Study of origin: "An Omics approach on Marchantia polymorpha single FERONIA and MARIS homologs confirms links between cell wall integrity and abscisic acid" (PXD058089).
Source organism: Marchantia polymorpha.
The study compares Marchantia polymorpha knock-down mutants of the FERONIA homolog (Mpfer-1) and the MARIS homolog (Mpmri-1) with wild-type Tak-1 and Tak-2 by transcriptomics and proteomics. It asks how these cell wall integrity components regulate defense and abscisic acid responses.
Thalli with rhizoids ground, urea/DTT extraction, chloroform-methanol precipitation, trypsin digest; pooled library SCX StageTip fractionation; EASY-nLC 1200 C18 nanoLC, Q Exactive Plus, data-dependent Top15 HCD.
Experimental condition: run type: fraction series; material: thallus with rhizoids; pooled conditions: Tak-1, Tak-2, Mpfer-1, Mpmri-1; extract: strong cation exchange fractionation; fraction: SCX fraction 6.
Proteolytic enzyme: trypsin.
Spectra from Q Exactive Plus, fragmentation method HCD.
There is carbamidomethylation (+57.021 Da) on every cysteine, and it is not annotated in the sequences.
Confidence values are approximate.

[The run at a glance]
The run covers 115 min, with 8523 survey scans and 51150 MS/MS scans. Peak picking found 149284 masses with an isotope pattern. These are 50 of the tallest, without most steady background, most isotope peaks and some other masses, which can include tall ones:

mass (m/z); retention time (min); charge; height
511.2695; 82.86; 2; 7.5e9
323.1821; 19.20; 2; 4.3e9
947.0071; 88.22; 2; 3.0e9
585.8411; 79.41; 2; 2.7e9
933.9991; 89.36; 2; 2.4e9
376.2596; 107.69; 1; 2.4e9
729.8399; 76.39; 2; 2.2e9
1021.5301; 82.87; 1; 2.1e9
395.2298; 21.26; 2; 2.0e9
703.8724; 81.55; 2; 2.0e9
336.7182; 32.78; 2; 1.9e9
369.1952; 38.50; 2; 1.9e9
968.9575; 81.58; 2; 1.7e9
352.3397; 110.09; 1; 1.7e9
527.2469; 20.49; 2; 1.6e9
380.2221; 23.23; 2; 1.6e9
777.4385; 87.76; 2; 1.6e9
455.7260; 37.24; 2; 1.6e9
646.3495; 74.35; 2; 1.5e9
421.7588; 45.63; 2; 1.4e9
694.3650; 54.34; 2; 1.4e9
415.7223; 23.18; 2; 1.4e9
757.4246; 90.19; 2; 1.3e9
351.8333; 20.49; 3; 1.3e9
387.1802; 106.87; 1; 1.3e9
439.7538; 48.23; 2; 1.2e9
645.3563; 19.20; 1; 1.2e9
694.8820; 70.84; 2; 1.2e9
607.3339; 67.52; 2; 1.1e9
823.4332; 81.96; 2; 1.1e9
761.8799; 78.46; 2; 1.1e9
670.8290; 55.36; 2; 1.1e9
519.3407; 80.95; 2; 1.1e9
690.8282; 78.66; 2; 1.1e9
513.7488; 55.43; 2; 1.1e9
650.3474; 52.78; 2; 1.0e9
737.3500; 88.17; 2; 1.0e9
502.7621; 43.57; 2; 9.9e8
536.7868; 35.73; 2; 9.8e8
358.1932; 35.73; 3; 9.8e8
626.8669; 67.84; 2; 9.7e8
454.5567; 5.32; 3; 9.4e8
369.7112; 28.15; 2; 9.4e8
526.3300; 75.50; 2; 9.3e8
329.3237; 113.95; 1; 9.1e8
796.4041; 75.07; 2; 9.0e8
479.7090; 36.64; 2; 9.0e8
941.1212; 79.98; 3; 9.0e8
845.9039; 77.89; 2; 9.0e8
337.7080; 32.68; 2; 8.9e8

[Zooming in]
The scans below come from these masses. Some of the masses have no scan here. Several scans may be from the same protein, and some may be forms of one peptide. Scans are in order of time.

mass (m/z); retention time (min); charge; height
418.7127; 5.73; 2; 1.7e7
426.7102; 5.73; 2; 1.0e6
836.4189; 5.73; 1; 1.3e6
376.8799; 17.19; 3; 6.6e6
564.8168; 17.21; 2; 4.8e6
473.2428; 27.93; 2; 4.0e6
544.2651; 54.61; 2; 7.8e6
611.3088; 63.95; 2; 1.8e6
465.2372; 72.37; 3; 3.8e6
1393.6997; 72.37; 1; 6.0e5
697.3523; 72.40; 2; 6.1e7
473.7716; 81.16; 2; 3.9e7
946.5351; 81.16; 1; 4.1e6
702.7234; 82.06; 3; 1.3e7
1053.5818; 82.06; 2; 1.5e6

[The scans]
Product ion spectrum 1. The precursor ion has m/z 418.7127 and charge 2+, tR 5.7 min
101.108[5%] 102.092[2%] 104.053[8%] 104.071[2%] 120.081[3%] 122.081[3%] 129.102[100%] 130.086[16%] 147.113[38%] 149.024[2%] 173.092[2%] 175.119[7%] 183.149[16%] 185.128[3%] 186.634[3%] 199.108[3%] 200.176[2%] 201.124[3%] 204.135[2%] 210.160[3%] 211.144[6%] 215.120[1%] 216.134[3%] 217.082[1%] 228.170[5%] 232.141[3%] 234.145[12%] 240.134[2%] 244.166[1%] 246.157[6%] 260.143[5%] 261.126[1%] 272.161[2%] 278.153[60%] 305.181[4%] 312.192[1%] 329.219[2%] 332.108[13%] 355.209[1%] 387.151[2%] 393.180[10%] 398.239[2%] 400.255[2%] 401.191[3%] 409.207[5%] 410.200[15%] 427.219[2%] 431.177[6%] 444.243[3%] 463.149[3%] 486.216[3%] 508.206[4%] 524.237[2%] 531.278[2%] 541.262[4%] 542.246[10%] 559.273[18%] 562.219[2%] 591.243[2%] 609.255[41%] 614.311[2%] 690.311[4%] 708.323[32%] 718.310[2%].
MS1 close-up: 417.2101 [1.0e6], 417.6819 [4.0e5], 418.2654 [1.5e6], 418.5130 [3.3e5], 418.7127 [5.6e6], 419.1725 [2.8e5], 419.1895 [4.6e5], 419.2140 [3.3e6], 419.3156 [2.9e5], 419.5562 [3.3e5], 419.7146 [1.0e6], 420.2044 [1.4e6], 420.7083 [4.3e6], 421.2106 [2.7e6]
Proposed sequence: KVTDDMK
Estimated confidence: secure
Also possible: n/a
Assigned peaks: a1 101.108; imm. M 104.053; y1-H2O 129.102; y1-NH3 130.086; y1 147.113; a2 200.176; internal VT 201.124; b2-H2O 210.160; b2-NH3 211.144; internal TD 217.082; b2 228.170; y2-H2O 260.143; y2-NH3 261.126; y2 278.153; b3-NH3 312.192; b3 329.219; internal TDD 332.108; y3 393.180; parent-NH3^2 410.200; b4-NH3 427.219; internal VTDD 431.177; b4 444.243; internal TDDM 463.149; y4 508.206; a5 531.278; b5-H2O 541.262; b5-NH3 542.246; b5 559.273; y5-H2O 591.243; y5 609.255; b6 690.311; y6 708.323

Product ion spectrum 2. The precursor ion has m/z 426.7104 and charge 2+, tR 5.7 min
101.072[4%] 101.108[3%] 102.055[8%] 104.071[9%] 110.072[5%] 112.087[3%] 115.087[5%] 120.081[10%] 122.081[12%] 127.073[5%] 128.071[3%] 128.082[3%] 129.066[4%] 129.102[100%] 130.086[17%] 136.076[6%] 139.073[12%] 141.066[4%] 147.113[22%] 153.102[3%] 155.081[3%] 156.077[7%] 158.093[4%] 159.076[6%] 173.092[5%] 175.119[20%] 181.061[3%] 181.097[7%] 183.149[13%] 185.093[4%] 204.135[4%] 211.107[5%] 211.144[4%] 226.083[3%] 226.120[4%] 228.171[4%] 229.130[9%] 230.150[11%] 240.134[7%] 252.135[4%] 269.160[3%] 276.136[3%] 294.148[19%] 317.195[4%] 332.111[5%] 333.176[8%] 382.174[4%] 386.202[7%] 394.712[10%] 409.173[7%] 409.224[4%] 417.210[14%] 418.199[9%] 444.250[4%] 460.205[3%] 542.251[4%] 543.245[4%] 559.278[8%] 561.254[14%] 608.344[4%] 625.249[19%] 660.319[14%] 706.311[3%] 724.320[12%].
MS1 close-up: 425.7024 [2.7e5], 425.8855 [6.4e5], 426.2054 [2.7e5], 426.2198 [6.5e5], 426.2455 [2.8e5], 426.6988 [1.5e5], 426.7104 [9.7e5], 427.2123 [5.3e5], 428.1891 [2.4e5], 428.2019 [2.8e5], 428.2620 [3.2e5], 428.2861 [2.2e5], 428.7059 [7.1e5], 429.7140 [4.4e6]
Against scan 1, this peptide measures about 16.00 Da heavier. The peaks in common include scan 1's b2, b4, b5 and y1. Shifted by that mass: scan 1's b6 to 706.311, y2 to 294.148, y3 to 409.173, y5 to 625.249, y6 to 724.320.
Proposed sequence: KVTDDM(ox)K
Estimated confidence: secure
Also possible: n/a
Assigned peaks: a1 101.108; y1-H2O 129.102; y1-NH3 130.086; y1 147.113; b2-NH3 211.144; b2 228.171; y2-CH4SO 230.150; y2-H2O 276.136; y2 294.148; internal TDD 332.111; parent-CH4SO^2 394.712; y3 409.173; parent-NH3^2 418.199; b4 444.250; y4-CH4SO 460.205; b5-NH3 542.251; b5 559.278; y5-CH4SO 561.254; y5 625.249; y6-CH4SO 660.319; b6 706.311; y6 724.320

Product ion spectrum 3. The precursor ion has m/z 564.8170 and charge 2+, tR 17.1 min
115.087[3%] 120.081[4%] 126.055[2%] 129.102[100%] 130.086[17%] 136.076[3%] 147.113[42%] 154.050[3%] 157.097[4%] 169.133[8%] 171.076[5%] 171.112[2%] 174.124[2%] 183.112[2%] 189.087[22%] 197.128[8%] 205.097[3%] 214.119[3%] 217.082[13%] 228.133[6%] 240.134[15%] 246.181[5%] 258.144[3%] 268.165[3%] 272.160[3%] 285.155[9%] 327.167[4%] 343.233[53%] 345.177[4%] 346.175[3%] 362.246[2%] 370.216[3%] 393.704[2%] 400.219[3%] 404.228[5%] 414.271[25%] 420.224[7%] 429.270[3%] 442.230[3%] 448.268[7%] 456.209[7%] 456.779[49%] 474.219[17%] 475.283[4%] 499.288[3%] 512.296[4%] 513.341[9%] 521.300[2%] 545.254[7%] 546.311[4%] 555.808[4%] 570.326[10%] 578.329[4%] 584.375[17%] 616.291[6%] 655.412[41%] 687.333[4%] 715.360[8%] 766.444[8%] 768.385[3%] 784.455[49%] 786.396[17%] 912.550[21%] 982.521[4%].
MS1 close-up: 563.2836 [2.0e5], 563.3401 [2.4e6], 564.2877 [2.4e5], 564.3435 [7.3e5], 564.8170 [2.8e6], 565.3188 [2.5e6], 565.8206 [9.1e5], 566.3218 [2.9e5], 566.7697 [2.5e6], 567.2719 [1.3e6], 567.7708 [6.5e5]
Proposed sequence: SEKEAAVAPVK
Estimated confidence: secure
Also possible: n/a
Assigned peaks: y1-H2O 129.102; y1-NH3 130.086; y1 147.113; internal PV-CO 169.133; internal AV 171.112; a2 189.087; internal PV 197.128; b2 217.082; internal EK-H2O 240.134; y2 246.181; internal EK 258.144; internal VAP 268.165; b3-H2O 327.167; y3 343.233; b3 345.177; b8^2 393.704; internal KEAA 400.219; y4 414.271; b9^2 442.230; y9-NH3^2 448.268; b4-H2O 456.209; y9^2 456.779; b4 474.219; y10-H2O^2 512.296; y5 513.341; y10^2 521.300; b5 545.254; parent-H2O^2 555.808; y6 584.375; b6 616.291; y7 655.412; b7 715.360; y8-H2O 766.444; b8-H2O 768.385; y8 784.455; b8 786.396; y9 912.550; b10 982.521

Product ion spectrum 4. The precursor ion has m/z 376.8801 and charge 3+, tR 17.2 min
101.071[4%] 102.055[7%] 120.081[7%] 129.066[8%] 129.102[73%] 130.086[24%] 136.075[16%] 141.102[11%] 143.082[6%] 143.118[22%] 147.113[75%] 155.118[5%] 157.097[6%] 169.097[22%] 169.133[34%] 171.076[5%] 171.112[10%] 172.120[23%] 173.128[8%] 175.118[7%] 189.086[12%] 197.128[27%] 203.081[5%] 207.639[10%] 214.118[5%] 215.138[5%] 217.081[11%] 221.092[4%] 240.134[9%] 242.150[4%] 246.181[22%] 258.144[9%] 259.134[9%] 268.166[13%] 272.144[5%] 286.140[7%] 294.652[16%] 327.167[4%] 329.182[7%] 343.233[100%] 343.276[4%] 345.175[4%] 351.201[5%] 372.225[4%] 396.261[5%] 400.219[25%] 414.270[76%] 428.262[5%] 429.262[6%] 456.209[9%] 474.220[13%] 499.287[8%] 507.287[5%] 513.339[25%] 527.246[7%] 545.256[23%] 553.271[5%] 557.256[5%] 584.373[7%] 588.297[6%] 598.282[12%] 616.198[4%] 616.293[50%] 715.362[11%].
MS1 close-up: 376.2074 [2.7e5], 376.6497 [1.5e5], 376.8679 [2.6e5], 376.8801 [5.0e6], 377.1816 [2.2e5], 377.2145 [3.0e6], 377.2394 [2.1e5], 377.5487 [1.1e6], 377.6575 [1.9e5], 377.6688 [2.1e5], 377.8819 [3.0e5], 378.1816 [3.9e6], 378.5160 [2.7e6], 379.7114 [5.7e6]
Same neutral mass as scan 3, at another charge and at about the same time. The peaks in common include scan 3's b6, b7, y1, y2, y3, y4, y5 and y6.
Proposed sequence: SEKEAAVAPVK
Estimated confidence: secure
Also possible: n/a
Assigned peaks: imm. E 102.055; y1-H2O 129.102; y1-NH3 130.086; internal AP-CO 141.102; internal AA 143.082; internal AV-CO 143.118; y1 147.113; internal AP 169.097; internal PV-CO 169.133; internal AV 171.112; y3^2 172.120; a2 189.086; internal PV 197.128; y4^2 207.639; b2 217.081; internal EK-H2O 240.134; internal AAV 242.150; y2 246.181; internal EK 258.144; internal VAP 268.166; b3-H2O 327.167; internal KEA 329.182; y3 343.233; b3 345.175; y4-H2O 396.261; internal KEAA 400.219; y4 414.270; b4-H2O 456.209; b4 474.220; y5 513.339; b5-H2O 527.246; b5 545.256; y6 584.373; a6 588.297; b6-H2O 598.282; b6 616.293; b7 715.362

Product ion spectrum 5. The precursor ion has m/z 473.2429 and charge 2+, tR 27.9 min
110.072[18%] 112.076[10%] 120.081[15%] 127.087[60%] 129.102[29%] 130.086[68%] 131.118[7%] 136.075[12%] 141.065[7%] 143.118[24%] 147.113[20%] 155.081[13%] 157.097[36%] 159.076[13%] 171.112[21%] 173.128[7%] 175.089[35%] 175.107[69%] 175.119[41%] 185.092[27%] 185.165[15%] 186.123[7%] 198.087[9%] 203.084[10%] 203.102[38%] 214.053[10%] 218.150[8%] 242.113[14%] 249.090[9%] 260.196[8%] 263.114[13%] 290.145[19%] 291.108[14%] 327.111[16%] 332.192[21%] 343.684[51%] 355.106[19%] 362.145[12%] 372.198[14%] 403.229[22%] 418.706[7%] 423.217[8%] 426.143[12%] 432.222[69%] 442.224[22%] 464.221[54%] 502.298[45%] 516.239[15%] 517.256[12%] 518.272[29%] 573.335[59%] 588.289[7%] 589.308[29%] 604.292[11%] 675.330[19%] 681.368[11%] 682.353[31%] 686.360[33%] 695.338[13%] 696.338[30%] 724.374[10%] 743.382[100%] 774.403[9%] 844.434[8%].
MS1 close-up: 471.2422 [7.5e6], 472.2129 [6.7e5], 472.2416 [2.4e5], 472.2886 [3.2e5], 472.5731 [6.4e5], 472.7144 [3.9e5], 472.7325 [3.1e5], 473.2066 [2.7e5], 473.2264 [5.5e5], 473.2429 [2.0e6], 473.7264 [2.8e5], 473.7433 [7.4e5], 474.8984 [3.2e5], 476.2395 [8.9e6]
Proposed sequence: TTGPAWNAK
Estimated confidence: secure
Also possible: n/a
Assigned peaks: y1-H2O 129.102; y1-NH3 130.086; y1 147.113; a2 175.107; b2-H2O 185.092; b2 203.102; y2 218.150; b3-H2O 242.113; y3 332.192; y6^2 343.684; y7^2 372.198; y4 518.272; y5 589.308; y6 686.360; y7 743.382; y8 844.434

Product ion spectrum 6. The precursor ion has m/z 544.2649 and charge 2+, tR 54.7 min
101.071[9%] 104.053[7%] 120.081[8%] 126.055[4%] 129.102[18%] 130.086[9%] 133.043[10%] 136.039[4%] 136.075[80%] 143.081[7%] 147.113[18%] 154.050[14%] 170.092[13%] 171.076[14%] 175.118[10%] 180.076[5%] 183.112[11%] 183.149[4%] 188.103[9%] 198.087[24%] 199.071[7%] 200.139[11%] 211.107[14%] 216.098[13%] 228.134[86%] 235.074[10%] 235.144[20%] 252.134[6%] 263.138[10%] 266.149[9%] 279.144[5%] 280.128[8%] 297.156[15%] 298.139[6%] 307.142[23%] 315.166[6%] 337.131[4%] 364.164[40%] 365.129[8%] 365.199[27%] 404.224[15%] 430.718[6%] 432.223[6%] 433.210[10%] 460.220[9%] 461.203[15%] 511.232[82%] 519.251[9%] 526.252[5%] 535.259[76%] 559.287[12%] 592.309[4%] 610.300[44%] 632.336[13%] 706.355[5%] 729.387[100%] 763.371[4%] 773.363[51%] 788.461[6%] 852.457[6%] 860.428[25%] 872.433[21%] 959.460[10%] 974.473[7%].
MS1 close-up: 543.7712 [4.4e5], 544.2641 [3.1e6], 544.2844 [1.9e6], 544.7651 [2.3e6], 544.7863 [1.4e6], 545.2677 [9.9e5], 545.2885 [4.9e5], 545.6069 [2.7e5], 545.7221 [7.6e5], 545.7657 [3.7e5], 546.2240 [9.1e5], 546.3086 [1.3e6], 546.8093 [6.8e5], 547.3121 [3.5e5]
Proposed sequence: QSVYVFGCK
Estimated confidence: secure
Also possible: n/a
Assigned peaks: a1 101.071; imm. F 120.081; y1-H2O 129.102; y1-NH3 130.086; imm. C(cam) 133.043; imm. Y 136.075; y1 147.113; a2 188.103; b2-H2O 198.087; b2-NH3 199.071; b2 216.098; internal VY-CO 235.144; internal VY 263.138; b3-H2O 297.156; b3-NH3 298.139; y2 307.142; b3 315.166; y3 364.164; internal FGC 365.129; b4-H2O 460.220; b4-NH3 461.203; y4 511.232; parent-H2O^2 535.259; b5-H2O 559.287; y5 610.300; b6-H2O 706.355; b7-H2O 763.371; y6 773.363; y7 872.433; y8 959.460
Another precursor seems to contribute: LNMPLDTQR, charge 2, m/z 544.28; its peaks: y1 175.118; b2 228.134; y3 404.224; y4 519.251; y5 632.336; y6 729.387; y7 860.428; y8 974.473

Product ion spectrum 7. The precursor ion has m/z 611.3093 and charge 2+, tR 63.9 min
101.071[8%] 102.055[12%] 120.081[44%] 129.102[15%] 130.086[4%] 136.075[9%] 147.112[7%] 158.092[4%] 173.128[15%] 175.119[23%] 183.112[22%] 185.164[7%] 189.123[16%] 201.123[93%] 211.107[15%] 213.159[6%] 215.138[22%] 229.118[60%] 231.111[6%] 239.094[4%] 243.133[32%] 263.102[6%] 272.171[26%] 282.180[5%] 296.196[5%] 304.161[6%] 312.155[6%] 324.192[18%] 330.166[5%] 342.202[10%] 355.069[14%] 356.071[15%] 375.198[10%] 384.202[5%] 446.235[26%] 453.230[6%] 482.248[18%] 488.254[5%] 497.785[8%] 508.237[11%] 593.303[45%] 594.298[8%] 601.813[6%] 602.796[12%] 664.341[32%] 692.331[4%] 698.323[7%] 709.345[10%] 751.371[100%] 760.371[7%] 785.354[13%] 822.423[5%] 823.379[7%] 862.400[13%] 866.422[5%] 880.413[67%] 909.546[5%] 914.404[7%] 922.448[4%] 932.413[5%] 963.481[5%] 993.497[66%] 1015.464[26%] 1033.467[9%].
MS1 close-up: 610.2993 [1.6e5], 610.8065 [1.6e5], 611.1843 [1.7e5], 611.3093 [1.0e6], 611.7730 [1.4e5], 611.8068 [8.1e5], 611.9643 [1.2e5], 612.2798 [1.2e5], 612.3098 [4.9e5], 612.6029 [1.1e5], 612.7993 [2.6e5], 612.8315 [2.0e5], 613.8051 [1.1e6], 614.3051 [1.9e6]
Proposed sequence: EVLESAFAAER
Estimated confidence: secure
Also possible: n/a
Assigned peaks: a1 102.055; imm. F 120.081; y1-NH3 158.092; y1 175.119; internal VL-CO 185.164; a2 201.123; b2-H2O 211.107; internal VL 213.159; internal LE-CO 215.138; b2 229.118; internal LE 243.133; y2 304.161; internal LES-H2O 312.155; b3-H2O 324.192; internal LES 330.166; b3 342.202; y3 375.198; y4 446.235; b4-H2O 453.230; y5 593.303; parent-NH3^2 602.796; y6 664.341; y7 751.371; y8-H2O 862.400; y8 880.413; y9 993.497

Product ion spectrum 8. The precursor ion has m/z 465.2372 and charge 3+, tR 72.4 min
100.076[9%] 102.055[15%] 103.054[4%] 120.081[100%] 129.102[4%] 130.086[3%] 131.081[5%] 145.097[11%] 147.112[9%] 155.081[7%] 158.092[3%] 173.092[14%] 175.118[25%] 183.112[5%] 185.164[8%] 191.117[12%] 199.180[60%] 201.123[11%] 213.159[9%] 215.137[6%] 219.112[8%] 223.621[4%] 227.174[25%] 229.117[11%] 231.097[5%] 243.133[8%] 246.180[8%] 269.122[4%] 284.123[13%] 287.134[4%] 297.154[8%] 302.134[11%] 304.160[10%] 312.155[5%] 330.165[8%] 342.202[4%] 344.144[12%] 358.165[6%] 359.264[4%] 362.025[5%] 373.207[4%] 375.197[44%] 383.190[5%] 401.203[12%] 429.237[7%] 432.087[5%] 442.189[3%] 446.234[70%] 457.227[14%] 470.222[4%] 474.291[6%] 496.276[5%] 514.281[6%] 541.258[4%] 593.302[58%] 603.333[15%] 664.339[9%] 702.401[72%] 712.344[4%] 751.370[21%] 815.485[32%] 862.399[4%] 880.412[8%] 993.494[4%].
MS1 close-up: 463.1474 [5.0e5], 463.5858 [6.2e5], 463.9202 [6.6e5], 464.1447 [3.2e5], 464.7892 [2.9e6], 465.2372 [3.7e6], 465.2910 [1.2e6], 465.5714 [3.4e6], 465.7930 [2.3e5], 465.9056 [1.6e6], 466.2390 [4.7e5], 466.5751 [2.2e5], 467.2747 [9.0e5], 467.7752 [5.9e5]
Against scan 7, the neutral mass is about 172.09 Da heavier. The peaks in common include scan 7's y2, y3, y4, y5, y6, y7, y8 and y9. Moved by the same mass: scan 7's b2 to 401.203 (b4 here), b3 to 514.281 (b5 here).
Proposed sequence: ATEVLESAFAAER
Estimated confidence: secure
Also possible: n/a
Assigned peaks: imm. E 102.055; imm. F 120.081; a2 145.097; b2-H2O 155.081; y1-NH3 158.092; b2 173.092; y1 175.118; internal VL-CO 185.164; internal AF-CO 191.117; internal EV-CO 201.123; internal VL 213.159; internal LE-CO 215.137; internal AF 219.112; y4^2 223.621; internal EV 229.117; internal TE 231.097; internal LE 243.133; b3-H2O 284.123; y2-NH3 287.134; y5^2 297.154; b3 302.134; y2 304.160; internal TEV-H2O 312.155; internal TEV 330.165; internal EVL 342.202; a4 373.207; y3 375.197; b4-H2O 383.190; b4 401.203; y4 446.234; b5-H2O 496.276; b5 514.281; y5 593.302; y6 664.339; b7-H2O 712.344; y7 751.370; y8-H2O 862.399; y8 880.412; y9 993.494
Another precursor seems to contribute: ILVEDIVK, charge 2, m/z 464.79; its peaks: y1 147.112; b2 227.174; y2 246.180; y3 359.264; y4 474.291; y5 603.333; y6 702.401; y7 815.485

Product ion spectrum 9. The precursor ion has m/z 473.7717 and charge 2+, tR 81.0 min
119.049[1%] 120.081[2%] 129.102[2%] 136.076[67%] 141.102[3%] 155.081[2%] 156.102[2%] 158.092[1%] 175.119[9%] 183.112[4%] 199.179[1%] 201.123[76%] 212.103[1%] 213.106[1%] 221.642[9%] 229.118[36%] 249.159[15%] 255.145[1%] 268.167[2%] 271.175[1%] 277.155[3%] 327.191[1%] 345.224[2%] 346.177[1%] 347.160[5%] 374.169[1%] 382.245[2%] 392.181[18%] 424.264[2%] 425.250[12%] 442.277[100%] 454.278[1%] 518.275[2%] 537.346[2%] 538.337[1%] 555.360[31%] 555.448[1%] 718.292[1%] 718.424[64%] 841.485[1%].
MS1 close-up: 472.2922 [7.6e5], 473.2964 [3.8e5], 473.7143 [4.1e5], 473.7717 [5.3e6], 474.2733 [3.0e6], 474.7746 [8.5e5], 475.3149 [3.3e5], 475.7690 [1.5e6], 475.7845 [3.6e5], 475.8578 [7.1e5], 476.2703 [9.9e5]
Proposed sequence: DLYIPGLR
Estimated confidence: secure
Also possible: n/a
Assigned peaks: imm. Y 136.076; internal PG 155.081; y1-NH3 158.092; y1 175.119; a2 201.123; y4^2 221.642; b2 229.118; internal LY-CO 249.159; internal IPG 268.167; y2-NH3 271.175; internal LY 277.155; y3 345.224; b3-H2O 374.169; b3 392.181; y4-H2O 424.264; y4-NH3 425.250; y4 442.277; y5-NH3 538.337; y5 555.360; y6 718.424

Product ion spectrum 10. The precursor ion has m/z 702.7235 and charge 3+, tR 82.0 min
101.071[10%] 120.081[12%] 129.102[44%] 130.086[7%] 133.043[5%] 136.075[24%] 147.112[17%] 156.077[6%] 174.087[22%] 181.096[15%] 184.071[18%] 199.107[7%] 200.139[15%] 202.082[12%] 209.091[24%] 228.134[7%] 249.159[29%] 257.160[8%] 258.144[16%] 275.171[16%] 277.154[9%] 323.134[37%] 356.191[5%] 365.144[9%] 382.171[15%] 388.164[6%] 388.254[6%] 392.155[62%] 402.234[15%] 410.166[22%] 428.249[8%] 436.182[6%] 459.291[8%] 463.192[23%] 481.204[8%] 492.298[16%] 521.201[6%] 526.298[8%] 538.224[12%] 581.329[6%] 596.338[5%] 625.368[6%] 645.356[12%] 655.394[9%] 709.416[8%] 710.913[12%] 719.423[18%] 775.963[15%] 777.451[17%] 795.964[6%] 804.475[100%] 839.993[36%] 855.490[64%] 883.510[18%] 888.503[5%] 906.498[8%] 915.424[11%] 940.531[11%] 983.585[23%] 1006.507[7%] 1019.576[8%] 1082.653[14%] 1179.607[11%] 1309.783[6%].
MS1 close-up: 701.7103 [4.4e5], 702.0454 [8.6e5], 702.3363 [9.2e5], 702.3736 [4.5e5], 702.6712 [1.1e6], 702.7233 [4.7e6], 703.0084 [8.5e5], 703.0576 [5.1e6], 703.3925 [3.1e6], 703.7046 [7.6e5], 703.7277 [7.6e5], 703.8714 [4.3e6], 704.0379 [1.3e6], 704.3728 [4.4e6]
Proposed sequence: EPNSAGLQNLVKPLGEAIQK
Estimated confidence: secure
Also possible: n/a
Assigned peaks: imm. Q 101.071; y1-H2O 129.102; y1-NH3 130.086; y1 147.112; internal NS-CO 174.087; internal NS-H2O 184.071; a2 199.107; internal NL-CO 200.139; internal NS 202.082; b2-H2O 209.091; internal NL 228.134; y2-H2O 257.160; y2-NH3 258.144; y2 275.171; b3-H2O 323.134; internal LQN 356.191; y3 388.254; b4-H2O 410.166; y8^2 428.249; y4 459.291; b5-H2O 481.204; y9^2 492.298; b6-H2O 538.224; internal PLGEAI 581.329; y6 645.356; y12^2 655.394; y13-NH3^2 710.913; y13^2 719.423; y14^2 775.963; y15-NH3^2 795.964; y15^2 804.475; y16^2 839.993; y8 855.490; y17^2 883.510; y18^2 940.531; y9 983.585; y10 1082.653; y12 1309.783

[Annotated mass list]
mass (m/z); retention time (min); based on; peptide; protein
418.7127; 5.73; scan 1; KVTDDMK; C-CAP/cofactor C-like domain-containing protein (A0A176VNS2)
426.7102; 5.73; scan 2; KVTDDM(ox)K; C-CAP/cofactor C-like domain-containing protein (A0A176VNS2)
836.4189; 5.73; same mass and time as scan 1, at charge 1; KVTDDMK; C-CAP/cofactor C-like domain-containing protein (A0A176VNS2)
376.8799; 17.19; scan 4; SEKEAAVAPVK; C-CAP/cofactor C-like domain-containing protein (A0A176VNS2)
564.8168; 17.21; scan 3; SEKEAAVAPVK; C-CAP/cofactor C-like domain-containing protein (A0A176VNS2)
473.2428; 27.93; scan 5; TTGPAWNAK; C-CAP/cofactor C-like domain-containing protein (A0A176VNS2)
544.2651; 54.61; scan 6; QSVYVFGCK; C-CAP/cofactor C-like domain-containing protein (A0A176VNS2)
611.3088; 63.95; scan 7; EVLESAFAAER; C-CAP/cofactor C-like domain-containing protein (A0A176VNS2)
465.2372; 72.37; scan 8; ATEVLESAFAAER; C-CAP/cofactor C-like domain-containing protein (A0A176VNS2)
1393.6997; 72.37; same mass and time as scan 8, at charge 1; ATEVLESAFAAER; C-CAP/cofactor C-like domain-containing protein (A0A176VNS2)
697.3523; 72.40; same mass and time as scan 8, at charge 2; ATEVLESAFAAER; C-CAP/cofactor C-like domain-containing protein (A0A176VNS2)
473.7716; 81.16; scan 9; DLYIPGLR; C-CAP/cofactor C-like domain-containing protein (A0A176VNS2)
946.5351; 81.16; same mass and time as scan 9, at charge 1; DLYIPGLR; C-CAP/cofactor C-like domain-containing protein (A0A176VNS2)
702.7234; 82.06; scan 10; EPNSAGLQNLVKPLGEAIQK; C-CAP/cofactor C-like domain-containing protein (A0A176VNS2)
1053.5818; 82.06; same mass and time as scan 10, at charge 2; EPNSAGLQNLVKPLGEAIQK; C-CAP/cofactor C-like domain-containing protein (A0A176VNS2)

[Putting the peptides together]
- Scans 1, 2, 3, 4, 5, 6, 7, 8, 9 and 10: 8 peptides of C-CAP/cofactor C-like domain-containing protein (AXG93_613s1030, A0A176VNS2). These scans cover residues 93-105, 116-135, 214-221, 229-237, 322-328, 345-355 and 391-399 of its 520 residues.